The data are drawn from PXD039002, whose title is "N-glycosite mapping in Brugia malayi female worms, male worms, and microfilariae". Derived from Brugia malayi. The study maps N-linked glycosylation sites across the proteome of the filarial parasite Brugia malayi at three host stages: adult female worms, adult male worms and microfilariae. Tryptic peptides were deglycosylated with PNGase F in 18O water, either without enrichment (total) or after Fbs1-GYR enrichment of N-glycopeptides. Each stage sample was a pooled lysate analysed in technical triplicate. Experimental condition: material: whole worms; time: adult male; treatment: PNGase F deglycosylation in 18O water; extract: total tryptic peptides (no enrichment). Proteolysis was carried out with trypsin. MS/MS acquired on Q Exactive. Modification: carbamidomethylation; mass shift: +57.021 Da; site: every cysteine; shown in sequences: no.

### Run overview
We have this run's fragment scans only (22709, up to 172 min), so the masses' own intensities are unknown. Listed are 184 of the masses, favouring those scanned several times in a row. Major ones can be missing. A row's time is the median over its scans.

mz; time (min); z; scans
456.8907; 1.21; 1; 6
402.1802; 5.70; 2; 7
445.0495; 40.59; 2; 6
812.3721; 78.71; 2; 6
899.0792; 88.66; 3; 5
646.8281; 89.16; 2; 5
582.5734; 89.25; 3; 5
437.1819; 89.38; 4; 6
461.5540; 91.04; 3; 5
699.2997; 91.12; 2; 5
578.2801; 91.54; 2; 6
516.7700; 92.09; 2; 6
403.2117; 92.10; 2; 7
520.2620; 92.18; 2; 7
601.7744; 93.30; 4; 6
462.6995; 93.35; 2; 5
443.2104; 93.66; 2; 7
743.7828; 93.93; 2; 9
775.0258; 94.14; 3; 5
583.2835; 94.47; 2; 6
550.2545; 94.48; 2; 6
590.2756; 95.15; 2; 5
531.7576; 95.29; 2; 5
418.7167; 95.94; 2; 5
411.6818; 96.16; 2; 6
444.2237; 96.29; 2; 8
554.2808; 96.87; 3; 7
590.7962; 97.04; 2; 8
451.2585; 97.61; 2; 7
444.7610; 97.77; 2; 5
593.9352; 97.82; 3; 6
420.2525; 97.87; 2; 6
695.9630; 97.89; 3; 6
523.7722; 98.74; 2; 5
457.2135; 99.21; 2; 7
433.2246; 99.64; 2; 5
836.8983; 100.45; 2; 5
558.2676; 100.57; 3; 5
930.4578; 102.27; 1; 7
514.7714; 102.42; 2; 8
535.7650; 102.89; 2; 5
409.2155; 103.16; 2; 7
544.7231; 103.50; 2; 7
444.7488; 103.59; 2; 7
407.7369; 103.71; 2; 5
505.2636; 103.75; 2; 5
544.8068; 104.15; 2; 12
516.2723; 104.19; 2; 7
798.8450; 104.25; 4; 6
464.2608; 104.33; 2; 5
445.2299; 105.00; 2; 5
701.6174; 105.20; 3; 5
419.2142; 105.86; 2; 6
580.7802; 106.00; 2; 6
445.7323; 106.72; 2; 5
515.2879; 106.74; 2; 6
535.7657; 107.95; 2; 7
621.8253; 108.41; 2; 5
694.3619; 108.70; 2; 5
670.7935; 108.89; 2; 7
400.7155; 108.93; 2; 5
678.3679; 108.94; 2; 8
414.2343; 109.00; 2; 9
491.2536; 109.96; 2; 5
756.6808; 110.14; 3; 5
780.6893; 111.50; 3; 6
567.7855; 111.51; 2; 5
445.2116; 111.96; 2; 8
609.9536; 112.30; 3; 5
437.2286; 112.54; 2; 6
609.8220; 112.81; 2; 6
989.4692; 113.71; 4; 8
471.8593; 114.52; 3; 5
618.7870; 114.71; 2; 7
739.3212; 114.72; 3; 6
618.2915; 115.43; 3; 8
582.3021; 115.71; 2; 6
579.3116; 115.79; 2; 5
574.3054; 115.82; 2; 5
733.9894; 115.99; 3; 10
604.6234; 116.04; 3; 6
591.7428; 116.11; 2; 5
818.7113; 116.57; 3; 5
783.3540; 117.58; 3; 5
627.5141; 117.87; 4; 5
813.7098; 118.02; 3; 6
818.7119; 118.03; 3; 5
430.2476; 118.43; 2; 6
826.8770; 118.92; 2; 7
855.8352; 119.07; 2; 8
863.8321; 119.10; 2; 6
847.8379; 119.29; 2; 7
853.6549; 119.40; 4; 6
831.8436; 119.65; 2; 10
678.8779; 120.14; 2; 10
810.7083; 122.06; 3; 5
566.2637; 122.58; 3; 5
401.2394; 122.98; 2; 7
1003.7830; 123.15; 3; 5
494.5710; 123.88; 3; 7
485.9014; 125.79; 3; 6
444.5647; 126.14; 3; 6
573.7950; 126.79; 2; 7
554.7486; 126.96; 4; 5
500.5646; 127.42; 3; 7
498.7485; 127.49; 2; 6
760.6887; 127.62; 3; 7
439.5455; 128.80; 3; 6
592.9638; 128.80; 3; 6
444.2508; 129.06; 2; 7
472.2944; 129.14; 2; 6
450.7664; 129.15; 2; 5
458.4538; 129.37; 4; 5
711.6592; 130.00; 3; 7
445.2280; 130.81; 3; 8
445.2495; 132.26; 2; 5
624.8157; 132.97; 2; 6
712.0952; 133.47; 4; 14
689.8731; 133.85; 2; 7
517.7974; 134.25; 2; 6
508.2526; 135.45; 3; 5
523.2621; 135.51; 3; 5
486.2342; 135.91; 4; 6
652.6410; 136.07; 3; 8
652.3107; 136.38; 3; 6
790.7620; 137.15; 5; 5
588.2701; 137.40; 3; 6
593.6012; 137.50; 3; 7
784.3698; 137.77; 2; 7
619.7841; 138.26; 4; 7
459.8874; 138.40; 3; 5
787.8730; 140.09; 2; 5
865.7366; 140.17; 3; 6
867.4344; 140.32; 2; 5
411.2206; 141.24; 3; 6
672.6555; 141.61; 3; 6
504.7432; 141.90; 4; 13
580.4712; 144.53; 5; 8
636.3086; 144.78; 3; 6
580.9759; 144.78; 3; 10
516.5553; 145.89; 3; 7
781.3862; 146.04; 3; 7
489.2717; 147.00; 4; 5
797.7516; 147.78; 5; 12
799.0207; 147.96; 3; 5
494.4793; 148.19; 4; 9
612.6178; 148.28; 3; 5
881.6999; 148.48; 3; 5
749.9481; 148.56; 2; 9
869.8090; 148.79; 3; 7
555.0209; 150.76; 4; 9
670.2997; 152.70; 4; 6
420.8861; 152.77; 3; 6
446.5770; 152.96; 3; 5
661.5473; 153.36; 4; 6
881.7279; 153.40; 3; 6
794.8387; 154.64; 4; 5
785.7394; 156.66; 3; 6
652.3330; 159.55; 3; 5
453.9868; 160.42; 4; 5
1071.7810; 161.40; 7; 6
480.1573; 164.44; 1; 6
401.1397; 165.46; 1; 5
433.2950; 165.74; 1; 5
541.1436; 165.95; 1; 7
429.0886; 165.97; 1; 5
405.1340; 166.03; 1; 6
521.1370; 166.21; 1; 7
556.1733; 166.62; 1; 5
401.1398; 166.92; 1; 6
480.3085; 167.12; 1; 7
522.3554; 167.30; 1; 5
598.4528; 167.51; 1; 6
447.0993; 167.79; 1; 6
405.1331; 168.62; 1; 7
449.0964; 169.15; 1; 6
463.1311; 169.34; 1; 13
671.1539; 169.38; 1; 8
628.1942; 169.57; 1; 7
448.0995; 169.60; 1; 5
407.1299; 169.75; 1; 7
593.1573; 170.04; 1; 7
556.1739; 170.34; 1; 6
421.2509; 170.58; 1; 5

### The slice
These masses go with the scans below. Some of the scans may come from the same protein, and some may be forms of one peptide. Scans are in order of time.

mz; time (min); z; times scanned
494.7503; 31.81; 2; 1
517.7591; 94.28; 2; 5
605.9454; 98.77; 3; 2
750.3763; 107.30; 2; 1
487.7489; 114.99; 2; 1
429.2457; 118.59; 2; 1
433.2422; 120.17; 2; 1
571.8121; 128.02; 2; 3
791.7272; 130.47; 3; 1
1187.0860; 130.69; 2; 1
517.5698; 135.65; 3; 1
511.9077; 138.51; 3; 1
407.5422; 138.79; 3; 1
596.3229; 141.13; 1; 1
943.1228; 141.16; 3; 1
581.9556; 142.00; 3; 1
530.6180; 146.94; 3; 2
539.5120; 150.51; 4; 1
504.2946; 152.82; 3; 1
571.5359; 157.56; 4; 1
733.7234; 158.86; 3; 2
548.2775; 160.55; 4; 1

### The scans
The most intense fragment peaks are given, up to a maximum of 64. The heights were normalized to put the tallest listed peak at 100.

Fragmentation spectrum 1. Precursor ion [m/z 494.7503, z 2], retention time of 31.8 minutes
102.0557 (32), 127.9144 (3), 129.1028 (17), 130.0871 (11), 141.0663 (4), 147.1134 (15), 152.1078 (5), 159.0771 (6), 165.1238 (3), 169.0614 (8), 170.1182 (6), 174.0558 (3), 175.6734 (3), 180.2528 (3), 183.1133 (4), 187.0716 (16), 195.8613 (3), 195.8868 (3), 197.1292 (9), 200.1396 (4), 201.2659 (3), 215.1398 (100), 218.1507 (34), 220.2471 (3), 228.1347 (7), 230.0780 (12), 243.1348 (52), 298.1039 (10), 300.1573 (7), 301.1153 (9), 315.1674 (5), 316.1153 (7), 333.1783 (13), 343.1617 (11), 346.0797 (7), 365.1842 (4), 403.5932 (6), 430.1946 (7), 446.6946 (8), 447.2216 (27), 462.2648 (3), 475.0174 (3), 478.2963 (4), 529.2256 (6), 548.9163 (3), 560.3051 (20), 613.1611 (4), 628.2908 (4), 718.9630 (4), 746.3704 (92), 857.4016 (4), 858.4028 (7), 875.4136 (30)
Plausible peptides:
  LEGEINDAK - 0.99
Source protein: Major antigen, putative (Bma-lfi-1.1, A0A4E9FCT2)
Matched peaks: 147.1134 = y1, 218.1507 = y2, 333.1783 = y3, 447.2216 = y4, 560.3051 = y5, 746.3704 = y7, 875.4136 = y8, 243.1348 = b2, 300.1573 = b3, 129.1028 = y1-H2O, 130.0871 = y1-NH3, 200.1396 = y2-H2O, 315.1674 = y3-H2O, 430.1946 = y4-NH3, 857.4016 = y8-H2O, 215.1398 = a2, 159.0771 = internal-EG-CO, 169.0614 = internal-EG-H2O, 187.0716 = internal-EG, 228.1347 = internal-IN, 230.0780 = internal-ND, 298.1039 = internal-EGE-H2O, 301.1153 = internal-NDA, 316.1153 = internal-EGE, 343.1617 = internal-IND, 102.0557 = E immonium

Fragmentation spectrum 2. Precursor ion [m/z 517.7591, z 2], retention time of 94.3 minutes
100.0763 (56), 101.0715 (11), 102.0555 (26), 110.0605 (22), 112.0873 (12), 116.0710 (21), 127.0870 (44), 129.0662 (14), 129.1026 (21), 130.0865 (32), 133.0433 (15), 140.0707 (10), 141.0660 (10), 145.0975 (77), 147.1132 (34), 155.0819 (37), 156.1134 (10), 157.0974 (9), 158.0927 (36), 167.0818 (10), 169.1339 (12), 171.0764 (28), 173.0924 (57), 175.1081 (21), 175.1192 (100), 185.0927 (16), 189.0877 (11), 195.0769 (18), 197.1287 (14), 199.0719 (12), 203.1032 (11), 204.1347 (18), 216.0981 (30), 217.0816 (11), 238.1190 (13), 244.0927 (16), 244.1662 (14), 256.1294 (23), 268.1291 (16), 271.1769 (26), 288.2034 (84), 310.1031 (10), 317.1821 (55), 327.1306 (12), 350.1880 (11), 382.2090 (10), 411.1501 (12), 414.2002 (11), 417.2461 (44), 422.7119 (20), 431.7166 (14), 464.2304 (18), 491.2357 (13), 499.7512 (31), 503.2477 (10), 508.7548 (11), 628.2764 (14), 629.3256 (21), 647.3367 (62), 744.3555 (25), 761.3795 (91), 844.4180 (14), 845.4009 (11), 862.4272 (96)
Plausible peptides:
  ATTNETELR - 0.99
Source protein: Major antigen, putative (Bma-lfi-1.1, A0A4E9FCT2)
Matched peaks: 175.1192 = y1, 288.2034 = y2, 417.2461 = y3, 647.3367 = y5, 761.3795 = y6, 862.4272 = y7, 431.7166 = y7++, 173.0924 = b2, 158.0927 = y1-NH3, 271.1769 = y2-NH3, 629.3256 = y5-H2O, 744.3555 = y6-NH3, 844.4180 = y7-H2O, 845.4009 = y7-NH3, 422.7119 = y7-H2O++, 155.0819 = b2-H2O, 256.1294 = b3-H2O, 145.0975 = a2, 508.7548 = prec-H2O++, 175.1081 = internal-TT-CO, 185.0927 = internal-TT-H2O, 203.1032 = internal-TT, 216.0981 = internal-TN, 244.0927 = internal-NE, 102.0555 = E immonium, 112.0873 = R-NH3 immonium

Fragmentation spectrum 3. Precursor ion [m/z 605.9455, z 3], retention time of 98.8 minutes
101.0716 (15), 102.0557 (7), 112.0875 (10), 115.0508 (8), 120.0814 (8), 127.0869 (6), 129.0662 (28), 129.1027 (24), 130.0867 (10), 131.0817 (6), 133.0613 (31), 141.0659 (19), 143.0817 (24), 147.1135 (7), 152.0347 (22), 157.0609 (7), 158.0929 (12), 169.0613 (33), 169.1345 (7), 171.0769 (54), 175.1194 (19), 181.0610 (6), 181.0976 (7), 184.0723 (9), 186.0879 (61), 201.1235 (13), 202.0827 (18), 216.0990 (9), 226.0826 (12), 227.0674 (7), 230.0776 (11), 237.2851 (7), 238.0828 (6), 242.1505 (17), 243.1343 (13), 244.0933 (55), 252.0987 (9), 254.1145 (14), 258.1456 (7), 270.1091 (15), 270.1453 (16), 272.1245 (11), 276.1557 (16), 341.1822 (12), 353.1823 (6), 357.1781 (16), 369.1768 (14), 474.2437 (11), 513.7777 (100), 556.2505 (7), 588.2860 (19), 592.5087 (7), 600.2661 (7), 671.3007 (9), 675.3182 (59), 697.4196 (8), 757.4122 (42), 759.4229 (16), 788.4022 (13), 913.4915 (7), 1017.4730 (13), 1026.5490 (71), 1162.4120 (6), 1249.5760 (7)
Plausible peptides:
  DQLENAQNDLSNANNR - 0.99
Source protein: Major antigen, putative (Bma-lfi-1.1, A0A4E9FCT2)
Matched peaks: 175.1194 = y1, 474.2437 = y4, 588.2860 = y5, 675.3182 = y6, 788.4022 = y7, 1017.4730 = y9, 244.0933 = b2, 357.1781 = b3, 600.2661 = b5, 671.3007 = b6, 158.0929 = y1-NH3, 226.0826 = b2-H2O, 227.0674 = b2-NH3, 216.0990 = a2, 101.0716 = Q immonium, 102.0557 = E immonium, 112.0875 = R-NH3 immonium

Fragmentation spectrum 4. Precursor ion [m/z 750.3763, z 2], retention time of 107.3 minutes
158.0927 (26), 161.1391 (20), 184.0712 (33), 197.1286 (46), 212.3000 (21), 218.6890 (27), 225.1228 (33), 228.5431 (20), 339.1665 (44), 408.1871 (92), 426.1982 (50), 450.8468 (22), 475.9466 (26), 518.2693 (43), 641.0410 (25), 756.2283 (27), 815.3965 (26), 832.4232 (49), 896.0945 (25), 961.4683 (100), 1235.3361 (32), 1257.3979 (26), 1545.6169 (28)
Plausible peptides:
  (pyro)-QLNSLENSISQQR - 0.99
Source protein: Major antigen, putative (Bma-lfi-1.1, A0A4E9FCT2)
Matched peaks: 518.2693 = y4, 832.4232 = y7, 961.4683 = y8, 225.1228 = b2, 339.1665 = b3, 426.1982 = b4, 158.0927 = y1-NH3, 815.3965 = y7-NH3, 408.1871 = b4-H2O, 197.1286 = a2

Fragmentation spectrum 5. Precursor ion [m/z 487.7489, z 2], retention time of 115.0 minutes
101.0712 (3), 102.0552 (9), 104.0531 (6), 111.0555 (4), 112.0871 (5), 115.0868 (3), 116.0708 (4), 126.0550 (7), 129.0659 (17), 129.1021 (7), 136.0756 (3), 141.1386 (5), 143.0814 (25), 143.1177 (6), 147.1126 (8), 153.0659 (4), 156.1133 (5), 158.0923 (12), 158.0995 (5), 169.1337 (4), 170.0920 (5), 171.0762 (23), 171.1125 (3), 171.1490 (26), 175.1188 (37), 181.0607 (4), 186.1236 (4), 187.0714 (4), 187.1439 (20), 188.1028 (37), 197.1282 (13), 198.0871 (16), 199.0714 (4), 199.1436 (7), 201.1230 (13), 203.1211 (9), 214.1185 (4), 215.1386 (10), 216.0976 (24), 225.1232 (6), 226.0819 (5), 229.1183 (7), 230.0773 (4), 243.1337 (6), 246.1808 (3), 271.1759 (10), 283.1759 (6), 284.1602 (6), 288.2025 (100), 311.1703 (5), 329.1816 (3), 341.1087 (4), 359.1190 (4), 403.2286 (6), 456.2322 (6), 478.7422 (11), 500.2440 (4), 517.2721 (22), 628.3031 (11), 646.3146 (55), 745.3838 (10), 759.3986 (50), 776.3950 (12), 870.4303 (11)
Plausible peptides:
  NTLENDLR - 0.99
Source protein: Major antigen, putative (Bma-lfi-1.1, A0A4E9FCT2)
Matched peaks: 175.1188 = y1, 288.2025 = y2, 403.2286 = y3, 517.2721 = y4, 646.3146 = y5, 759.3986 = y6, 216.0976 = b2, 329.1816 = b3, 158.0923 = y1-NH3, 271.1759 = y2-NH3, 500.2440 = y4-NH3, 628.3031 = y5-H2O, 198.0871 = b2-H2O, 199.0714 = b2-NH3, 311.1703 = b3-H2O, 188.1028 = a2, 478.7422 = prec-H2O++, 187.1439 = internal-TL-CO, 197.1282 = internal-TL-H2O, 201.1230 = internal-DL-CO, 215.1386 = internal-TL, 225.1232 = internal-LE-H2O, 229.1183 = internal-DL, 230.0773 = internal-ND, 243.1337 = internal-LE, 341.1087 = internal-END-H2O, 359.1190 = internal-END, 102.0552 = E immonium, 112.0871 = R-NH3 immonium

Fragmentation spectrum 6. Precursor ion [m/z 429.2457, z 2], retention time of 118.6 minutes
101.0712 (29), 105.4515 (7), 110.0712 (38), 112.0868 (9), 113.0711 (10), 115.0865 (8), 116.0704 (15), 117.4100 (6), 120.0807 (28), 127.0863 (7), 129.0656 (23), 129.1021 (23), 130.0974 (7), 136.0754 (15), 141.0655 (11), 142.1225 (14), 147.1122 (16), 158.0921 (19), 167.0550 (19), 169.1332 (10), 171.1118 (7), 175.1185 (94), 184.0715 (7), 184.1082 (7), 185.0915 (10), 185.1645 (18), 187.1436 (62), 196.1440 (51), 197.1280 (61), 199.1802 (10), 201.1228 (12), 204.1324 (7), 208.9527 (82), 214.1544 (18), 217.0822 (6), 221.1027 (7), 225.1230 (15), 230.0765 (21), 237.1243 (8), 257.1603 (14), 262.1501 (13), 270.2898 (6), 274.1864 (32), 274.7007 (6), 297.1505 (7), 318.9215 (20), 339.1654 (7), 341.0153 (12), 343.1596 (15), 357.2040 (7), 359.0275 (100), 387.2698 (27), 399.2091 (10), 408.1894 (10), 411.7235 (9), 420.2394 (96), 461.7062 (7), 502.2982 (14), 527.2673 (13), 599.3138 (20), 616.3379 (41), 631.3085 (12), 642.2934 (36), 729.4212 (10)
Plausible peptides:
  QLNDLVR - 0.99
Source protein: Major antigen, putative (Bma-lfi-1.1, A0A4E9FCT2)
Matched peaks: 175.1185 = y1, 274.1864 = y2, 387.2698 = y3, 502.2982 = y4, 616.3379 = y5, 729.4212 = y6, 158.0921 = y1-NH3, 257.1603 = y2-NH3, 599.3138 = y5-NH3, 225.1230 = b2-NH3, 339.1654 = b3-NH3, 101.0712 = a1, 214.1544 = a2, 420.2394 = prec-H2O++, 343.1596 = internal-LND, 112.0868 = R-NH3 immonium

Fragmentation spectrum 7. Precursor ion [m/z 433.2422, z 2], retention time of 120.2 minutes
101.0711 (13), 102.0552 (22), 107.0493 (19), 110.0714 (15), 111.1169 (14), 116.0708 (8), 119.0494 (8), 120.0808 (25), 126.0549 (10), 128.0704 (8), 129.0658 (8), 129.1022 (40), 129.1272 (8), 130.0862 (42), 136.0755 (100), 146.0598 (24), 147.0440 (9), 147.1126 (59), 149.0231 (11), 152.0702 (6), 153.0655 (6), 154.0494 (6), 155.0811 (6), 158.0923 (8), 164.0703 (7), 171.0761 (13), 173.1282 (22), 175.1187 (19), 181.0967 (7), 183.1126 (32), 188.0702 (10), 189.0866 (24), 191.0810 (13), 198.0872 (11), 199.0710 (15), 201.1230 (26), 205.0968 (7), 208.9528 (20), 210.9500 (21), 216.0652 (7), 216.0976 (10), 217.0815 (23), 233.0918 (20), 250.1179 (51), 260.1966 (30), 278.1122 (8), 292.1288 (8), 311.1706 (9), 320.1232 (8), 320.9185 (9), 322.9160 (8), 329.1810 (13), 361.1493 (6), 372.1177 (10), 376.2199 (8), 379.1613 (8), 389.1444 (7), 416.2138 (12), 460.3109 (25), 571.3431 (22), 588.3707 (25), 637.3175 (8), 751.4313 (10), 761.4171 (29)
Plausible peptides:
  NYQSLIK - 0.99
Source protein: Major antigen, putative (Bma-lfi-1.1, A0A4E9FCT2)
Matched peaks: 147.1126 = y1, 260.1966 = y2, 460.3109 = y4, 588.3707 = y5, 751.4313 = y6, 376.2199 = y6++, 278.1122 = b2, 129.1022 = y1-H2O, 130.0862 = y1-NH3, 571.3431 = y5-NH3, 389.1444 = b3-NH3, 250.1179 = a2, 311.1706 = internal-QSL-H2O, 329.1810 = internal-QSL, 361.1493 = internal-YQS-H2O, 379.1613 = internal-YQS, 101.0711 = Q immonium, 136.0755 = Y immonium

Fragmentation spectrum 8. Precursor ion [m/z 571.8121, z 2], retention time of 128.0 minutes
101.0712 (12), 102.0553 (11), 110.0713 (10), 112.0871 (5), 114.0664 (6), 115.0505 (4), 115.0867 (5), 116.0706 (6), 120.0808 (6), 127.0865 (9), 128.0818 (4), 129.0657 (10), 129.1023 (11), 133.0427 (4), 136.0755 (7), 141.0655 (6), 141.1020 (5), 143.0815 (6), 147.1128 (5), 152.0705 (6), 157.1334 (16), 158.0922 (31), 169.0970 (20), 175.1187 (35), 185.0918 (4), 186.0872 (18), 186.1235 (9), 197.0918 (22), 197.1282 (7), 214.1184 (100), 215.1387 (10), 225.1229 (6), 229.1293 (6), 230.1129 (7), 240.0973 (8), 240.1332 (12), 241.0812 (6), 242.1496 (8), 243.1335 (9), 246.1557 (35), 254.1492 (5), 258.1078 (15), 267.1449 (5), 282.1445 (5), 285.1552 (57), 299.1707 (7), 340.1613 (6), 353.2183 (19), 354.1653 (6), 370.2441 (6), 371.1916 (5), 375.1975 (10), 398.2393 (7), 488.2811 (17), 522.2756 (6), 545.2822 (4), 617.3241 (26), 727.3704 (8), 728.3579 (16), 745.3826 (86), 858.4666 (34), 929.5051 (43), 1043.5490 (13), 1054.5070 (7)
Plausible peptides:
  VNAIQELEAR - 0.99
Source protein: Major antigen, putative (Bma-lfi-1.1, A0A4E9FCT2)
Matched peaks: 175.1187 = y1, 246.1557 = y2, 375.1975 = y3, 488.2811 = y4, 617.3241 = y5, 745.3826 = y6, 858.4666 = y7, 929.5051 = y8, 1043.5490 = y9, 522.2756 = y9++, 214.1184 = b2, 285.1552 = b3, 398.2393 = b4, 158.0922 = y1-NH3, 229.1293 = y2-NH3, 727.3704 = y6-H2O, 728.3579 = y6-NH3, 197.0918 = b2-NH3, 267.1449 = b3-H2O, 186.1235 = a2, 370.2441 = a4, 186.0872 = internal-NA, 215.1387 = internal-EL-CO, 225.1229 = internal-EL-H2O, 230.1129 = internal-QE-CO, 240.0973 = internal-QE-H2O, 242.1496 = internal-IQ, 243.1335 = internal-EL, 258.1078 = internal-QE, 299.1707 = internal-NAI, 371.1916 = internal-IQE, 101.0712 = Q immonium, 102.0553 = E immonium, 112.0871 = R-NH3 immonium

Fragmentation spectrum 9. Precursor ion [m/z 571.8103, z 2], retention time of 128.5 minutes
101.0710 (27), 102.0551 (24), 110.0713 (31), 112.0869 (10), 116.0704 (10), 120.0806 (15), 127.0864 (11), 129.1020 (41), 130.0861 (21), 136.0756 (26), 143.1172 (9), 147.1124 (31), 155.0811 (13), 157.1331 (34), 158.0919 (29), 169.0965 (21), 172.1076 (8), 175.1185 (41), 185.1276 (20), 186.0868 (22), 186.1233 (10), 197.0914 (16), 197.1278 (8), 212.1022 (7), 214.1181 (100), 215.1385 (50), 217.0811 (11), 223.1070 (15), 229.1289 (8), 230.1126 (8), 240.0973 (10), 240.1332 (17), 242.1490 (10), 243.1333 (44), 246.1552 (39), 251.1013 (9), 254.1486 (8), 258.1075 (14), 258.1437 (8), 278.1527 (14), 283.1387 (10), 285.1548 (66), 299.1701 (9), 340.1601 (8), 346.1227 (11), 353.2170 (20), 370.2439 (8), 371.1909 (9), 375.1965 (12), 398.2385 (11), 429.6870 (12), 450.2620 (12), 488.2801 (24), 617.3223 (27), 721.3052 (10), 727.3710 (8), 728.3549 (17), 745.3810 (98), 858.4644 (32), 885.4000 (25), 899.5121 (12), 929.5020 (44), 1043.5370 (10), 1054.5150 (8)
The same precursor as scan 8. The peaks in common include that scan's y2, y3, y4, y5, y6, y7, y8 and y9.
Plausible peptides:
  VNAIQELEAR - 0.99
Source protein: Major antigen, putative (Bma-lfi-1.1, A0A4E9FCT2)
Matched peaks: 175.1185 = y1, 246.1552 = y2, 375.1965 = y3, 488.2801 = y4, 617.3223 = y5, 745.3810 = y6, 858.4644 = y7, 929.5020 = y8, 1043.5370 = y9, 214.1181 = b2, 285.1548 = b3, 398.2385 = b4, 158.0919 = y1-NH3, 229.1289 = y2-NH3, 727.3710 = y6-H2O, 728.3549 = y6-NH3, 197.0914 = b2-NH3, 186.1233 = a2, 370.2439 = a4, 157.1331 = internal-AI-CO, 185.1276 = internal-AI, 186.0868 = internal-NA, 215.1385 = internal-EL-CO, 230.1126 = internal-QE-CO, 240.0973 = internal-QE-H2O, 242.1490 = internal-IQ, 243.1333 = internal-EL, 258.1075 = internal-QE, 299.1701 = internal-NAI, 371.1909 = internal-IQE, 101.0710 = Q immonium, 102.0551 = E immonium, 112.0869 = R-NH3 immonium

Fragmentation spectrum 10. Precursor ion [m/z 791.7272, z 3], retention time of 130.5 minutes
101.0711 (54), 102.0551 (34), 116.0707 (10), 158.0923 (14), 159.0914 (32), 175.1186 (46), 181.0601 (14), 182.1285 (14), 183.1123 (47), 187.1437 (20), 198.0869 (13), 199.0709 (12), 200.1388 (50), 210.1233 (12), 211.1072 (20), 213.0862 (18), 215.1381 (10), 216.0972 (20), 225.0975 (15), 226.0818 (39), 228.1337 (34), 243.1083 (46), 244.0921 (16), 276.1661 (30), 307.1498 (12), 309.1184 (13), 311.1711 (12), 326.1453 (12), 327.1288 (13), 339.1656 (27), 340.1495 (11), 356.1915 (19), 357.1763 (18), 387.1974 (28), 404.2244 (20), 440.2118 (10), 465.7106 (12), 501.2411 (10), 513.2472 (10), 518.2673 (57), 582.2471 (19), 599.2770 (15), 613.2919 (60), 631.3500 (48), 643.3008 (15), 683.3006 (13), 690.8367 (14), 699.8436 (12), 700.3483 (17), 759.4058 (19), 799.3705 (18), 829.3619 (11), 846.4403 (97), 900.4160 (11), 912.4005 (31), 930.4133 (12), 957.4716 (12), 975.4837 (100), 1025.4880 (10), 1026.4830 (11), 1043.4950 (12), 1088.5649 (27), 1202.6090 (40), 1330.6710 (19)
Plausible peptides:
  QVENQTETIQNLESQLNQTR - 0.99
Source protein: Major antigen, putative (Bma-lfi-1.1, A0A4E9FCT2)
Matched peaks: 175.1186 = y1, 276.1661 = y2, 404.2244 = y3, 518.2673 = y4, 631.3500 = y5, 759.4058 = y6, 846.4403 = y7, 975.4837 = y8, 1088.5649 = y9, 1202.6090 = y10, 1330.6710 = y11, 228.1337 = b2, 357.1763 = b3, 599.2770 = b5, 829.3619 = b7, 930.4133 = b8, 1043.4950 = b9, 158.0923 = y1-NH3, 387.1974 = y3-NH3, 501.2411 = y4-NH3, 957.4716 = y8-H2O, 210.1233 = b2-H2O, 211.1072 = b2-NH3, 339.1656 = b3-H2O, 340.1495 = b3-NH3, 582.2471 = b5-NH3, 683.3006 = b6-NH3, 912.4005 = b8-H2O, 1025.4880 = b9-H2O, 101.0711 = a1, 200.1388 = a2, 187.1437 = internal-TI-CO, 198.0869 = internal-SQ-H2O, 215.1381 = internal-TI, 216.0972 = internal-SQ, 226.0818 = internal-EN-H2O, 243.1083 = internal-NQ, 244.0921 = internal-EN, 356.1915 = internal-IQN, 102.0551 = E immonium, 1026.4830 = b9-H2O iso1

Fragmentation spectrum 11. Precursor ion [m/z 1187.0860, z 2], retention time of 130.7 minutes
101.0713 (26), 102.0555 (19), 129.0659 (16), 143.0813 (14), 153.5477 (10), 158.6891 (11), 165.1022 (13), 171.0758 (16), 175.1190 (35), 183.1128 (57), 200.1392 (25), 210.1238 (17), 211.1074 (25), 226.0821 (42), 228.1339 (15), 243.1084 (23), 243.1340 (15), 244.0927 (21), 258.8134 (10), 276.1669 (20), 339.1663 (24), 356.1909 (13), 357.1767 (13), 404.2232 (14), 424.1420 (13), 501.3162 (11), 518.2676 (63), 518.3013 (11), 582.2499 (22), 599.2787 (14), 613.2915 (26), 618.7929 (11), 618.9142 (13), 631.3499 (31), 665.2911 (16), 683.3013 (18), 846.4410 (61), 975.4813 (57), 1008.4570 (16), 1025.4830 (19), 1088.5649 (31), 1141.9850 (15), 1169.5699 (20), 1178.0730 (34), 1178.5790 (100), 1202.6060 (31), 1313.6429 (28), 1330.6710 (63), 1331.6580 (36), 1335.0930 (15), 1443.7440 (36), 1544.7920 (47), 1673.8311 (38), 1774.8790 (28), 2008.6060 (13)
Same neutral mass as scan 10, in a different charge state and at about the same time. Recurring here: that scan's y3, y4, y5, y7, y8, y9, y10 and y11.
Plausible peptides:
  QVENQTETIQNLESQLNQTR - 0.99
Source protein: Major antigen, putative (Bma-lfi-1.1, A0A4E9FCT2)
Matched peaks: 175.1190 = y1, 276.1669 = y2, 404.2232 = y3, 518.2676 = y4, 631.3499 = y5, 846.4410 = y7, 975.4813 = y8, 1088.5649 = y9, 1202.6060 = y10, 1330.6710 = y11, 1443.7440 = y12, 1544.7920 = y13, 1673.8311 = y14, 1774.8790 = y15, 228.1339 = b2, 357.1767 = b3, 599.2787 = b5, 1313.6429 = y11-NH3, 210.1238 = b2-H2O, 211.1074 = b2-NH3, 339.1663 = b3-H2O, 582.2499 = b5-NH3, 683.3013 = b6-NH3, 1025.4830 = b9-H2O, 101.0713 = a1, 200.1392 = a2, 1178.0730 = prec-H2O++, 1178.5790 = prec-NH3++, 226.0821 = internal-EN-H2O, 243.1084 = internal-NQ, 243.1340 = internal-LE, 244.0927 = internal-EN, 356.1909 = internal-IQN, 102.0555 = E immonium

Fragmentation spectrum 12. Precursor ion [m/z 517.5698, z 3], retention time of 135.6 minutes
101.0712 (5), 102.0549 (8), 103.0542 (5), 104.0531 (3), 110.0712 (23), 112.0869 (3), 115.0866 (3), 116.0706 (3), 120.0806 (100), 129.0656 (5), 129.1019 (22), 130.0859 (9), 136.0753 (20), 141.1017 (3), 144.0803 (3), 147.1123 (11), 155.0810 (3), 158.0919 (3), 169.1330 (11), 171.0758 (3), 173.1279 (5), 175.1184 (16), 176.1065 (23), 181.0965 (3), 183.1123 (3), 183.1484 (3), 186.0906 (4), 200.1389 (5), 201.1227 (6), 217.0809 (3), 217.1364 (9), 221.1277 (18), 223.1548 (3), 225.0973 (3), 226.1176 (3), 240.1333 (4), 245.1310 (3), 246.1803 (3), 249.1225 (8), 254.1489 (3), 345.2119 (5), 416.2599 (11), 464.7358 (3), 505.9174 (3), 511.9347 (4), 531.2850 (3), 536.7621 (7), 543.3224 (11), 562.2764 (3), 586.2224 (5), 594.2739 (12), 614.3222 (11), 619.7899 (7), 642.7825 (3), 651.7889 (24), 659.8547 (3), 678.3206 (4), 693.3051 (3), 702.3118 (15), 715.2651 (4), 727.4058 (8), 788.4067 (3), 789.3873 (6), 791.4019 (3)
Plausible peptides:
  FTDN(deam)GSHIM(ox)DLQR - 0.99
Source protein: Major antigen, putative (Bma-lfi-1.1, A0A4E9FCT2)
Matched peaks: 175.1184 = y1, 416.2599 = y3, 531.2850 = y4, 678.3206 = y5, 791.4019 = y6, 464.7358 = y7++, 536.7621 = y9++, 594.2739 = y10++, 651.7889 = y11++, 702.3118 = y12++, 249.1225 = b2, 158.0919 = y1-NH3, 614.3222 = y5-CH4SO, 727.4058 = y6-CH4SO, 562.2764 = y10-CH4SO++, 619.7899 = y11-CH4SO++, 642.7825 = y11-H2O++, 693.3051 = y12-H2O++, 221.1277 = a2, 217.0809 = internal-TD, 225.0973 = internal-SH, 101.0712 = Q immonium, 104.0531 = M immonium, 110.0712 = H immonium, 112.0869 = R-NH3 immonium, 120.0806 = F immonium

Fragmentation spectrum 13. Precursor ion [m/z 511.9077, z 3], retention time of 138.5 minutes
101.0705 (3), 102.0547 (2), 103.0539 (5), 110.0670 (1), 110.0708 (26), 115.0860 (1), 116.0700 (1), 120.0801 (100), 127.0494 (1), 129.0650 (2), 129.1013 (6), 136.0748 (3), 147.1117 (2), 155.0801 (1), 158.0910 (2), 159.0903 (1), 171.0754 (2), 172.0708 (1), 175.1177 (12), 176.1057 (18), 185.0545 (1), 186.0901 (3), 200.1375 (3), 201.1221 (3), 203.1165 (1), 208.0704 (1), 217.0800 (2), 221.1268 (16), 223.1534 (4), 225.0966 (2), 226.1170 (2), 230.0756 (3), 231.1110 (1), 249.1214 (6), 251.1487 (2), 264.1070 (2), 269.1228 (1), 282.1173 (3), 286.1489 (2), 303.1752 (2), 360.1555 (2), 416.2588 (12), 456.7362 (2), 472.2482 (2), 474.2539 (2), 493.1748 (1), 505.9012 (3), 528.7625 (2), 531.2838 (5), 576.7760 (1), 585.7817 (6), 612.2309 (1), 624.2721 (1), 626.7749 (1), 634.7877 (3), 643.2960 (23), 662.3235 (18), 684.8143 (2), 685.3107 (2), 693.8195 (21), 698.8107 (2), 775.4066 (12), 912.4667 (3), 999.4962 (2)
Against scan 12, the neutral mass is about 16.99 Da lighter. The peaks in common include that scan's b2, y1, y3 and y4. Shifted by that mass, divided by the ion's charge: scan 12's y10++ to 585.7817, y11++ to 643.2960, y12++ to 693.8195.
Plausible peptides:
  FTDNGSHIMDLQR - 0.99
Source protein: Major antigen, putative (Bma-lfi-1.1, A0A4E9FCT2)
Matched peaks: 175.1177 = y1, 303.1752 = y2, 416.2588 = y3, 531.2838 = y4, 662.3235 = y5, 775.4066 = y6, 912.4667 = y7, 456.7362 = y7++, 999.4962 = y8, 528.7625 = y9++, 585.7817 = y10++, 643.2960 = y11++, 693.8195 = y12++, 249.1214 = b2, 158.0910 = y1-NH3, 286.1489 = y2-NH3, 576.7760 = y10-H2O++, 634.7877 = y11-NH3++, 684.8143 = y12-H2O++, 685.3107 = y12-NH3++, 231.1110 = b2-H2O, 221.1268 = a2, 505.9012 = prec-H2O+++, 172.0708 = internal-NG, 217.0800 = internal-TD, 223.1534 = internal-HI-CO, 225.0966 = internal-SH, 230.0756 = internal-DN, 251.1487 = internal-HI, 264.1070 = internal-GSH-H2O, 282.1173 = internal-GSH, 360.1555 = internal-IMD, 101.0705 = Q immonium, 110.0708 = H immonium, 120.0801 = F immonium

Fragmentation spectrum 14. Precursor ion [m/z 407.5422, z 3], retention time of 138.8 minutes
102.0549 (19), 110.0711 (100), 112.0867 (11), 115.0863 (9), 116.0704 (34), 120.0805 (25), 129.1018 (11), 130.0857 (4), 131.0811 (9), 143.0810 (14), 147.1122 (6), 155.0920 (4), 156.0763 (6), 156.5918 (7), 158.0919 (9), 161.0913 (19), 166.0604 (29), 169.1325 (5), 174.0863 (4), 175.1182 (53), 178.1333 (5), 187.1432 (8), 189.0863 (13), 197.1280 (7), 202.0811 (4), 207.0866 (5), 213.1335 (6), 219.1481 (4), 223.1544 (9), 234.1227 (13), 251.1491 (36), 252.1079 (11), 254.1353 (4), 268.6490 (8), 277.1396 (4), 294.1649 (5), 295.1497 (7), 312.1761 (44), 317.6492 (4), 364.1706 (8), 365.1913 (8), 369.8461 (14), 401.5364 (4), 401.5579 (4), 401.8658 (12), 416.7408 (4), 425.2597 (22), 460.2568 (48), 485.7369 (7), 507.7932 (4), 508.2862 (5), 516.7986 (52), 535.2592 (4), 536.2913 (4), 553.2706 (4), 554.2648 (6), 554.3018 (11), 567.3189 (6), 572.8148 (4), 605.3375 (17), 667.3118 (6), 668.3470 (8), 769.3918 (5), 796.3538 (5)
Plausible peptides:
  IHNSTNEIHR - 0.99
Source protein: Major antigen, putative (Bma-lfi-1.1, A0A4E9FCT2)
Matched peaks: 175.1182 = y1, 312.1761 = y2, 156.5918 = y2++, 425.2597 = y3, 213.1335 = y3++, 554.3018 = y4, 668.3470 = y5, 769.3918 = y6, 485.7369 = y8++, 554.2648 = y9++, 369.8461 = y9+++, 251.1491 = b2, 365.1913 = b3, 553.2706 = b5, 277.1396 = b5++, 667.3118 = b6, 796.3538 = b7, 158.0919 = y1-NH3, 294.1649 = y2-H2O, 295.1497 = y2-NH3, 536.2913 = y4-H2O, 268.6490 = y4-H2O++, 535.2592 = b5-H2O, 223.1544 = a2, 401.5364 = prec-H2O+++, 401.8658 = prec-NH3+++, 161.0913 = internal-ST-CO, 174.0863 = internal-NS-CO, 189.0863 = internal-ST, 202.0811 = internal-NS, 252.1079 = internal-HN, 102.0549 = E immonium, 110.0711 = H immonium, 112.0867 = R-NH3 immonium

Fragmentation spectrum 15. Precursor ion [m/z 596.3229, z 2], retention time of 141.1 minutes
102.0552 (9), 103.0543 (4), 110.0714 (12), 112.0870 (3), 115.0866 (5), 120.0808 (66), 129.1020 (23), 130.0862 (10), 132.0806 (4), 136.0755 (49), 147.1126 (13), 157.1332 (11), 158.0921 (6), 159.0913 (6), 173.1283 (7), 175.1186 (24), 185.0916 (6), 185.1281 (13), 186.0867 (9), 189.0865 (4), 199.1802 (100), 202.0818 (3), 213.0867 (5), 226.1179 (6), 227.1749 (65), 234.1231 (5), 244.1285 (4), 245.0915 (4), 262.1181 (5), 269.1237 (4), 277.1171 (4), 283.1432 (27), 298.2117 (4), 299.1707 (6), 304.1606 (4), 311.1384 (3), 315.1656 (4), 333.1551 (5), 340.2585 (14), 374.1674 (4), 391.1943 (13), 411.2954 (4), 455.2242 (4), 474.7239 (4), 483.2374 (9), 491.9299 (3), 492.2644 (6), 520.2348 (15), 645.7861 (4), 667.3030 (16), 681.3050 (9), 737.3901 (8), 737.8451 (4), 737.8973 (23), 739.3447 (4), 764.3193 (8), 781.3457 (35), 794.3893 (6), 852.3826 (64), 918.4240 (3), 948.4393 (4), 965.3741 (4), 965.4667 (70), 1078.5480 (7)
Plausible peptides:
  LLLANFESER - 0.99
Source protein: Major antigen, putative (Bma-lfi-1.1, A0A4E9FCT2)
Matched peaks: 175.1186 = y1, 304.1606 = y2, 391.1943 = y3, 520.2348 = y4, 667.3030 = y5, 781.3457 = y6, 852.3826 = y7, 965.4667 = y8, 483.2374 = y8++, 1078.5480 = y9, 227.1749 = b2, 340.2585 = b3, 411.2954 = b4, 158.0921 = y1-NH3, 374.1674 = y3-NH3, 764.3193 = y6-NH3, 948.4393 = y8-NH3, 474.7239 = y8-NH3++, 199.1802 = a2, 157.1332 = internal-LA-CO, 185.1281 = internal-LA, 186.0867 = internal-AN, 234.1231 = internal-NF-CO, 262.1181 = internal-NF, 277.1171 = internal-FE, 298.2117 = internal-LLA, 299.1707 = internal-LAN, 333.1551 = internal-ANF, 102.0552 = E immonium, 112.0870 = R-NH3 immonium, 120.0808 = F immonium

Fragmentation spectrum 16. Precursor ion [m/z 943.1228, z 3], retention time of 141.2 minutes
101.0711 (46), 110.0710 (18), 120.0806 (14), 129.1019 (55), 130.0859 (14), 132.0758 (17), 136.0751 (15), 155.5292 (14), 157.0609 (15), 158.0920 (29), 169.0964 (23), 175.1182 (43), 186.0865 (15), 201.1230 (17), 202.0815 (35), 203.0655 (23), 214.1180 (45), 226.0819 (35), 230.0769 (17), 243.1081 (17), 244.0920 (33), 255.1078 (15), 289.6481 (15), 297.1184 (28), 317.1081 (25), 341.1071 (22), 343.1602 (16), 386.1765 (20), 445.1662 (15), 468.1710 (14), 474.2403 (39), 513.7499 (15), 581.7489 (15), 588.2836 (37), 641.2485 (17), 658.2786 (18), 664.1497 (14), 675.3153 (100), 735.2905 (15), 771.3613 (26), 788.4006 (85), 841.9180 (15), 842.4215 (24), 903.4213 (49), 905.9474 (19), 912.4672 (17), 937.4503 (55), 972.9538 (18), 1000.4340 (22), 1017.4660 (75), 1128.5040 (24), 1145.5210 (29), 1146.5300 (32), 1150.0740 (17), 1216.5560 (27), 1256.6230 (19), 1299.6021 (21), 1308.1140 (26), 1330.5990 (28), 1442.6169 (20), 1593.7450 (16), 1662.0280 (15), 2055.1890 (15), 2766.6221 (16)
Relative to scan 3, the neutral mass is about 1011.53 Da heavier. Shared peaks include scan 3's y1, y4, y5, y6, y7 and y9.
Plausible peptides:
  VNSDNQILKDQLENAQNDLSNANNR - 0.99
Source protein: Major antigen, putative (Bma-lfi-1.1, A0A4E9FCT2)
Matched peaks: 175.1182 = y1, 474.2403 = y4, 588.2836 = y5, 675.3153 = y6, 788.4006 = y7, 903.4213 = y8, 1017.4660 = y9, 1145.5210 = y10, 1216.5560 = y11, 1330.5990 = y12, 214.1180 = b2, 658.2786 = b6, 771.3613 = b7, 841.9180 = b15++, 905.9474 = b16++, 158.0920 = y1-NH3, 386.1765 = y3-NH3, 1000.4340 = y9-NH3, 1128.5040 = y10-NH3, 1442.6169 = y13-NH3, 641.2485 = b6-NH3, 937.4503 = prec-NH3+++, 186.0865 = internal-NA, 201.1230 = internal-LS, 202.0815 = internal-NS, 203.0655 = internal-SD, 230.0769 = internal-DN, 243.1081 = internal-NQ, 244.0920 = internal-DQ, 317.1081 = internal-NSD, 343.1602 = internal-NDL, 445.1662 = internal-SDNQ, 101.0711 = Q immonium, 842.4215 = b15++ iso1, 1146.5300 = y10 iso1

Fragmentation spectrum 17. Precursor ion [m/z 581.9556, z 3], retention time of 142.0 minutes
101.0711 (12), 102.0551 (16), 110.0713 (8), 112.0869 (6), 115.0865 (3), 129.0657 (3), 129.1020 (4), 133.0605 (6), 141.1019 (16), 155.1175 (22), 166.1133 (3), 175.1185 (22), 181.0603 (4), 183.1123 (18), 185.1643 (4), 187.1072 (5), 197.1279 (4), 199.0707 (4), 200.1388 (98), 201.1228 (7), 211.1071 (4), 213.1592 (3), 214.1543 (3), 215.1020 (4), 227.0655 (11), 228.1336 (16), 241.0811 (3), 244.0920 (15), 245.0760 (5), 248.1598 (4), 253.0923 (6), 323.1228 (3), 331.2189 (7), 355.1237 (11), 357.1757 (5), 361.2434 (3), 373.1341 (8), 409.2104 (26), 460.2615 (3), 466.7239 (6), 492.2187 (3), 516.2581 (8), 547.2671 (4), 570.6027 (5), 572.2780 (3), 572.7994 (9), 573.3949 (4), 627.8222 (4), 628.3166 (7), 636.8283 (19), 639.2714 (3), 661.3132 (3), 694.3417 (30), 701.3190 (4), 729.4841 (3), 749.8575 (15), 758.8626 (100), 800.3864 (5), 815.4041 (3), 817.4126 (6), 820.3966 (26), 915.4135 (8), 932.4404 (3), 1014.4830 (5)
Plausible peptides:
  NIEDQLVDVEEERR - 0.99
Source protein: Major antigen, putative (Bma-lfi-1.1, A0A4E9FCT2)
Matched peaks: 175.1185 = y1, 331.2189 = y2, 166.1133 = y2++, 460.2615 = y3, 817.4126 = y6, 409.2104 = y6++, 932.4404 = y7, 466.7239 = y7++, 516.2581 = y8++, 572.7994 = y9++, 636.8283 = y10++, 694.3417 = y11++, 758.8626 = y12++, 815.4041 = y13++, 228.1336 = b2, 357.1757 = b3, 572.2780 = y4-NH3, 701.3190 = y5-NH3, 800.3864 = y6-NH3, 915.4135 = y7-NH3, 1014.4830 = y8-NH3, 627.8222 = y10-H2O++, 628.3166 = y10-NH3++, 749.8575 = y12-H2O++, 211.1071 = b2-NH3, 200.1388 = a2, 185.1643 = internal-LV-CO, 187.1072 = internal-VD-CO, 213.1592 = internal-LV, 215.1020 = internal-VD, 227.0655 = internal-ED-H2O, 244.0920 = internal-DQ, 245.0760 = internal-ED, 355.1237 = internal-EDQ-H2O, 373.1341 = internal-EDQ, 101.0711 = Q immonium, 102.0551 = E immonium, 112.0869 = R-NH3 immonium

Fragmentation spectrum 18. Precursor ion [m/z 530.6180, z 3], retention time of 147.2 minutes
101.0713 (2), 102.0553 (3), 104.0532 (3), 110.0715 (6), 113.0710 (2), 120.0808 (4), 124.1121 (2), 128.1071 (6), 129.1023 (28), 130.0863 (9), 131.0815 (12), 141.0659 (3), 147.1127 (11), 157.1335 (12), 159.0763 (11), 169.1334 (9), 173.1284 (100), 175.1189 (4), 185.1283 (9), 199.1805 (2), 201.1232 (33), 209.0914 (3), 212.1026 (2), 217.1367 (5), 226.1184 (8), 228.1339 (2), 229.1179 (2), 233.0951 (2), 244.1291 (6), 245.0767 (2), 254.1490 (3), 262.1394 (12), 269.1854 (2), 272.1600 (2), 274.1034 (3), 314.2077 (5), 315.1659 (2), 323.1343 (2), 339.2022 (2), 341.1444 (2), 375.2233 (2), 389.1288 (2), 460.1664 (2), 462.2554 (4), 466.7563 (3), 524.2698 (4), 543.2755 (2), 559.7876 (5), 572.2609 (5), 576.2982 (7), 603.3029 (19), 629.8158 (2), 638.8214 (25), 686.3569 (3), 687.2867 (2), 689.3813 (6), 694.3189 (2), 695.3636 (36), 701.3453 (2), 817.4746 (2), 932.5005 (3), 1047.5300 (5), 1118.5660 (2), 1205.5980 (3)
Plausible peptides:
  SLLASADDKINSLDK - 0.99
Source protein: Major antigen, putative (Bma-lfi-1.1, A0A4E9FCT2)
Matched peaks: 147.1127 = y1, 262.1394 = y2, 375.2233 = y3, 462.2554 = y4, 576.2982 = y5, 689.3813 = y6, 817.4746 = y7, 932.5005 = y8, 466.7563 = y8++, 1047.5300 = y9, 524.2698 = y9++, 1118.5660 = y10, 559.7876 = y10++, 1205.5980 = y11, 603.3029 = y11++, 638.8214 = y12++, 695.3636 = y13++, 201.1232 = b2, 314.2077 = b3, 129.1023 = y1-H2O, 130.0863 = y1-NH3, 244.1291 = y2-H2O, 629.8158 = y12-H2O++, 686.3569 = y13-H2O++, 173.1284 = a2, 131.0815 = internal-AS-CO, 141.0659 = internal-AS-H2O, 157.1335 = internal-LA-CO, 159.0763 = internal-AS, 185.1283 = internal-LA, 228.1339 = internal-IN, 229.1179 = internal-LD, 254.1490 = internal-LAS-H2O, 272.1600 = internal-LAS, 274.1034 = internal-SAD, 315.1659 = internal-INS, 389.1288 = internal-SADD

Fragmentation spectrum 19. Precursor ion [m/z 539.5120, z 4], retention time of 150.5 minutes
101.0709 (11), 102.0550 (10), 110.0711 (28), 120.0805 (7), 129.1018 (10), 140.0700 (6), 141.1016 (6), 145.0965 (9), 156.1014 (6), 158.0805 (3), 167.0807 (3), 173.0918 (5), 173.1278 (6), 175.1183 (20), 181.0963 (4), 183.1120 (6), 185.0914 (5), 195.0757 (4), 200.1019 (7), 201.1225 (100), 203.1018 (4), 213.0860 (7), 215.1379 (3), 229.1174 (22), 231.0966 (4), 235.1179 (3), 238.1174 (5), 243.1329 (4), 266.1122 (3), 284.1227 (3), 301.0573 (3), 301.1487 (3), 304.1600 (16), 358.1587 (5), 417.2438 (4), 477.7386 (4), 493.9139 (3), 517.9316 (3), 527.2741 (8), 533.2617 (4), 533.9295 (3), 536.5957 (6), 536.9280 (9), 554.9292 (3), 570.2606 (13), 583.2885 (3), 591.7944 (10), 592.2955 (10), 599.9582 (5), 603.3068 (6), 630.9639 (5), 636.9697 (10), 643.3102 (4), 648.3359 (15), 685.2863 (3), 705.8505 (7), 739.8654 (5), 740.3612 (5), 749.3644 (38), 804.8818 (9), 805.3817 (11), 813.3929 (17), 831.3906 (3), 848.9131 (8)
Plausible peptides:
  DLETAQSDLEVLRDHEER - 0.99
Source protein: Major antigen, putative (Bma-lfi-1.1, A0A4E9FCT2)
Matched peaks: 175.1183 = y1, 304.1600 = y2, 570.2606 = y4, 685.2863 = y5, 477.7386 = y7++, 527.2741 = y8++, 591.7944 = y9++, 648.3359 = y10++, 705.8505 = y11++, 749.3644 = y12++, 813.3929 = y13++, 848.9131 = y14++, 599.9582 = y15+++, 229.1174 = b2, 358.1587 = b3, 740.3612 = y12-H2O++, 804.8818 = y13-NH3++, 201.1225 = a2, 145.0965 = internal-TA-CO, 173.0918 = internal-TA, 200.1019 = internal-AQ, 203.1018 = internal-ET-CO, 213.0860 = internal-ET-H2O, 215.1379 = internal-LE-CO, 231.0966 = internal-ET, 243.1329 = internal-LE, 301.1487 = internal-TAQ, 101.0709 = Q immonium, 102.0550 = E immonium, 110.0711 = H immonium, 592.2955 = y9++ iso1, 805.3817 = y13-NH3++ iso1

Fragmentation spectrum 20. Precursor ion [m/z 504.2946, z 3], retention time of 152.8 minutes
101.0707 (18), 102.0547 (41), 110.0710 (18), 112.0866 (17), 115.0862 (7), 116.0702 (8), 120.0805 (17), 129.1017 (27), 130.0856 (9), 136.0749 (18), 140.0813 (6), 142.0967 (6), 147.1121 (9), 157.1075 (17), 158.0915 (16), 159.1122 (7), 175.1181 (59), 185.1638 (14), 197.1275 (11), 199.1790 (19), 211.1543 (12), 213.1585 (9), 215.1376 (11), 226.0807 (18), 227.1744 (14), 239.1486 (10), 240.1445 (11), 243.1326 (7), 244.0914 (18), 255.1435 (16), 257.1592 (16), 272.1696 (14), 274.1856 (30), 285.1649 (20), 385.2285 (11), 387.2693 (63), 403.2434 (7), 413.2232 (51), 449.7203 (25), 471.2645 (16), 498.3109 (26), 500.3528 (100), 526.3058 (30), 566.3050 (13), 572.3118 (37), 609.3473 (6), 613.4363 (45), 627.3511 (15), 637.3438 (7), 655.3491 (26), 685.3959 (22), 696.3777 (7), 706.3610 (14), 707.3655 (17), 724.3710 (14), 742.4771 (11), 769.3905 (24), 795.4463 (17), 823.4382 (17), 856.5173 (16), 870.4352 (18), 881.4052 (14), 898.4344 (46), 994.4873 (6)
Plausible peptides:
  RQQLENELLIVR - 0.99
Source protein: Major antigen, putative (Bma-lfi-1.1, A0A4E9FCT2)
Matched peaks: 175.1181 = y1, 274.1856 = y2, 387.2693 = y3, 500.3528 = y4, 613.4363 = y5, 742.4771 = y6, 856.5173 = y7, 285.1649 = b2, 413.2232 = b3, 526.3058 = b4, 655.3491 = b5, 769.3905 = b6, 898.4344 = b7, 449.7203 = b7++, 157.1075 = y1-H2O, 158.0915 = y1-NH3, 257.1592 = y2-NH3, 255.1435 = b4-NH3++, 637.3438 = b5-H2O, 881.4052 = b7-NH3, 994.4873 = b8-NH3, 385.2285 = a3, 498.3109 = a4, 627.3511 = a5, 870.4352 = a7, 185.1638 = internal-IV-CO, 199.1790 = internal-LL-CO, 213.1585 = internal-IV, 215.1376 = internal-LE-CO, 226.0807 = internal-EN-H2O, 227.1744 = internal-LL, 243.1326 = internal-LE, 244.0914 = internal-EN, 101.0707 = Q immonium, 102.0547 = E immonium, 112.0866 = R-NH3 immonium

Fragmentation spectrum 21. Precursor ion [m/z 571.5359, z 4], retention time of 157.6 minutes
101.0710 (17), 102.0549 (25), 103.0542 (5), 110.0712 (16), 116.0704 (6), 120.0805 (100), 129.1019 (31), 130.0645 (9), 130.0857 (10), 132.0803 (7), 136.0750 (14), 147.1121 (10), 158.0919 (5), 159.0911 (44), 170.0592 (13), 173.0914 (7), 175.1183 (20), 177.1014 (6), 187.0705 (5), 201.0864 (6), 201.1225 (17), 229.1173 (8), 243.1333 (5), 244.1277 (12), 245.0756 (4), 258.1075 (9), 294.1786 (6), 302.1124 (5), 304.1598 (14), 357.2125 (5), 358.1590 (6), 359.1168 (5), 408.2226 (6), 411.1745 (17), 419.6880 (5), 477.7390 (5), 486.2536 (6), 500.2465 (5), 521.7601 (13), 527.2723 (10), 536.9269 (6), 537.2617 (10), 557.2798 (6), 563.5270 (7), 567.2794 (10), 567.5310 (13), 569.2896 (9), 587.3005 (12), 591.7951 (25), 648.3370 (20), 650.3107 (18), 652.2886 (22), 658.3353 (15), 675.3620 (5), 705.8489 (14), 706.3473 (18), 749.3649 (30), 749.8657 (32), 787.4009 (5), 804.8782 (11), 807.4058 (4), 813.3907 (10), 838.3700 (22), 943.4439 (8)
Relative to scan 19, this peptide measures about 128.10 Da heavier. Recurring here: that scan's y2, y7++, y8++, y9++, y10++, y11++, y12++ and y13++. Shifted by that mass: scan 19's b2 to 357.2125 (b3 here), b3 to 486.2536 (b4 here).
Plausible peptides:
  KDLETAQSDLEVLRDHEER - 0.99
Source protein: Major antigen, putative (Bma-lfi-1.1, A0A4E9FCT2)
Matched peaks: 175.1183 = y1, 304.1598 = y2, 477.7390 = y7++, 527.2723 = y8++, 591.7951 = y9++, 648.3370 = y10++, 705.8489 = y11++, 749.3649 = y12++, 813.3907 = y13++, 244.1277 = b2, 357.2125 = b3, 486.2536 = b4, 587.3005 = b5, 658.3353 = b6, 158.0919 = y1-NH3, 804.8782 = y13-NH3++, 569.2896 = b5-H2O, 567.2794 = prec-NH3++++, 358.1590 = internal-DLE, 101.0710 = Q immonium, 102.0549 = E immonium, 110.0712 = H immonium, 567.5310 = prec-NH3++++ iso1, 706.3473 = y11++ iso1, 749.8657 = y12++ iso1

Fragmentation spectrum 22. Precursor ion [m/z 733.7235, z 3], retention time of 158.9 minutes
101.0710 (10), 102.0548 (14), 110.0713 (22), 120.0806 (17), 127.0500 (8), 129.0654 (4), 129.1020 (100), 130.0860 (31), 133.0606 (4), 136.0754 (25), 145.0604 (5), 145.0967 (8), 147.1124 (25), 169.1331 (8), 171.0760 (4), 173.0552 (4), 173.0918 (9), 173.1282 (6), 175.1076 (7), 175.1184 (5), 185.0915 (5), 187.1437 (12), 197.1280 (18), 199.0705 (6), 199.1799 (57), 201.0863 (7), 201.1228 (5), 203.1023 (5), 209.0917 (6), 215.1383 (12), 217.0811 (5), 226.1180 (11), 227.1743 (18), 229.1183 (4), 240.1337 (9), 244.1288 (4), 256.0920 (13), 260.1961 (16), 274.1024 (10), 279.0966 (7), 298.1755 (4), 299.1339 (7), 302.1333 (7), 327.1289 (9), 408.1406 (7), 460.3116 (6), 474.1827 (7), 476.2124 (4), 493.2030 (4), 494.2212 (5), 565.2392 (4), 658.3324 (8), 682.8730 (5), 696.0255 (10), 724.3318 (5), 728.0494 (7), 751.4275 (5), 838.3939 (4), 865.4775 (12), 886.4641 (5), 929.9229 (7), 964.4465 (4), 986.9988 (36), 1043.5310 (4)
Relative to scan 7, the neutral mass is about 1333.68 Da heavier. Recurring here: scan 7's y1, y2, y4 and y6.
Plausible peptides:
  LISDKYDELEKNYQSLIK - 0.99
Source protein: Major antigen, putative (Bma-lfi-1.1, A0A4E9FCT2)
Matched peaks: 147.1124 = y1, 260.1961 = y2, 187.1437 = y3++, 460.3116 = y4, 751.4275 = y6, 865.4775 = y7, 682.8730 = y11++, 986.9988 = y16++, 658.3324 = y16+++, 1043.5310 = y17++, 696.0255 = y17+++, 227.1743 = b2, 129.1020 = y1-H2O, 130.0860 = y1-NH3, 199.1799 = a2, 728.0494 = prec-NH3+++, 408.1406 = internal-YDE, 493.2030 = internal-NYQS, 494.2212 = internal-SDKY, 101.0710 = Q immonium, 102.0548 = E immonium, 136.0754 = Y immonium

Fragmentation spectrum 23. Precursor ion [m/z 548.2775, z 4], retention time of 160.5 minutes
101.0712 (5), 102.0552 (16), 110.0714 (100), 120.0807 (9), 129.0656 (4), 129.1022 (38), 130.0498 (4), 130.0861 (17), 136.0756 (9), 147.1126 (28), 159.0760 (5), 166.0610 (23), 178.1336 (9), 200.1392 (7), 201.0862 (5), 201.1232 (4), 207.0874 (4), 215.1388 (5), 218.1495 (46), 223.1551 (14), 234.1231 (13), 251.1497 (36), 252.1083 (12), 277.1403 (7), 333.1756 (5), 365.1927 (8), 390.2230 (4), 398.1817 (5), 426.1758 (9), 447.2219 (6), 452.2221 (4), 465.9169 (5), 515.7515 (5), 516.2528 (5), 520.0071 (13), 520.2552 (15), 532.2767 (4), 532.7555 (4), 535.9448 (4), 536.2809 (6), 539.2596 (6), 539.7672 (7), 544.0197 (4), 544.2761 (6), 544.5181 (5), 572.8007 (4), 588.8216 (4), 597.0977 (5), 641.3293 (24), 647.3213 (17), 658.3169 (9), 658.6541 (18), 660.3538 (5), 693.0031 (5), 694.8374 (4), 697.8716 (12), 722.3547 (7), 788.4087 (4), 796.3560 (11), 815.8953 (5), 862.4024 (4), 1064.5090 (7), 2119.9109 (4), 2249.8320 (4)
Against scan 14, this peptide measures about 969.48 Da heavier. Shared peaks include that scan's b2, b3, b5++ and b7. Shifted by that mass, divided by the ion's charge: scan 14's y2++ to 641.3293 (y11++ here), y3++ to 697.8716 (y12++ here), y9+++ to 693.0031 (y18+++ here).
Plausible peptides:
  IHNSTNEIHRLEGEINDAK - 0.99
Source protein: Major antigen, putative (Bma-lfi-1.1, A0A4E9FCT2)
Matched peaks: 147.1126 = y1, 218.1495 = y2, 333.1756 = y3, 447.2219 = y4, 572.8007 = y10++, 641.3293 = y11++, 697.8716 = y12++, 647.3213 = y17+++, 693.0031 = y18+++, 520.0071 = y18++++, 251.1497 = b2, 365.1927 = b3, 452.2221 = b4, 277.1403 = b5++, 796.3560 = b7, 815.8953 = b14++, 658.3169 = b17+++, 129.1022 = y1-H2O, 130.0861 = y1-NH3, 200.1392 = y2-H2O, 201.1232 = y2-NH3, 223.1551 = a2, 544.0197 = prec-NH3++++, 252.1083 = internal-HN, 102.0552 = E immonium, 110.0714 = H immonium, 520.2552 = y18++++ iso1, 658.6541 = b17+++ iso1

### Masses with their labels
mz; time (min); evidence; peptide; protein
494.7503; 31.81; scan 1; LEGEINDAK; Bma-lfi-1.1
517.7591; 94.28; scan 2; ATTNETELR; Bma-lfi-1.1
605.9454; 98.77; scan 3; DQLENAQNDLSNANNR; Bma-lfi-1.1
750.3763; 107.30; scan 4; (pyro)-QLNSLENSISQQR; Bma-lfi-1.1
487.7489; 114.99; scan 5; NTLENDLR; Bma-lfi-1.1
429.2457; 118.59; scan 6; QLNDLVR; Bma-lfi-1.1
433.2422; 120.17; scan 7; NYQSLIK; Bma-lfi-1.1
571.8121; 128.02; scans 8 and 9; VNAIQELEAR; Bma-lfi-1.1
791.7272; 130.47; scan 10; QVENQTETIQNLESQLNQTR; Bma-lfi-1.1
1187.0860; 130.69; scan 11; QVENQTETIQNLESQLNQTR; Bma-lfi-1.1
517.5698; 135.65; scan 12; FTDN(deam)GSHIM(ox)DLQR; Bma-lfi-1.1
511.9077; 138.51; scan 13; FTDNGSHIMDLQR; Bma-lfi-1.1
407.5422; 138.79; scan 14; IHNSTNEIHR; Bma-lfi-1.1
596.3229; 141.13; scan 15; LLLANFESER; Bma-lfi-1.1
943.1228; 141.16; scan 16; VNSDNQILKDQLENAQNDLSNANNR; Bma-lfi-1.1
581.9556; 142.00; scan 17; NIEDQLVDVEEERR; Bma-lfi-1.1
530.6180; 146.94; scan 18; SLLASADDKINSLDK; Bma-lfi-1.1
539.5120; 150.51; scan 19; DLETAQSDLEVLRDHEER; Bma-lfi-1.1
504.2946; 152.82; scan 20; RQQLENELLIVR; Bma-lfi-1.1
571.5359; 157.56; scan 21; KDLETAQSDLEVLRDHEER; Bma-lfi-1.1
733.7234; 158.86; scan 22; LISDKYDELEKNYQSLIK; Bma-lfi-1.1
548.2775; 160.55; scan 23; IHNSTNEIHRLEGEINDAK; Bma-lfi-1.1

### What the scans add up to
- Scans 1, 2, 3, 4, 5, 6, 7, 8, 9, 10, 11, 12, 13, 14, 15, 16, 17, 18, 19, 20, 21, 22 and 23: 20 peptides of Major antigen, putative (Bma-lfi-1.1, A0A4E9FCT2). These scans cover residues 1050-1064, 1073-1091, 1187-1206, 1270-1279, 1416-1429, 1479-1485, 1489-1507, 1531-1540, 1578-1586, 1595-1631, 1641-1653, 1668-1680, 1698-1705 and 1720-1737 of its 2029 residues.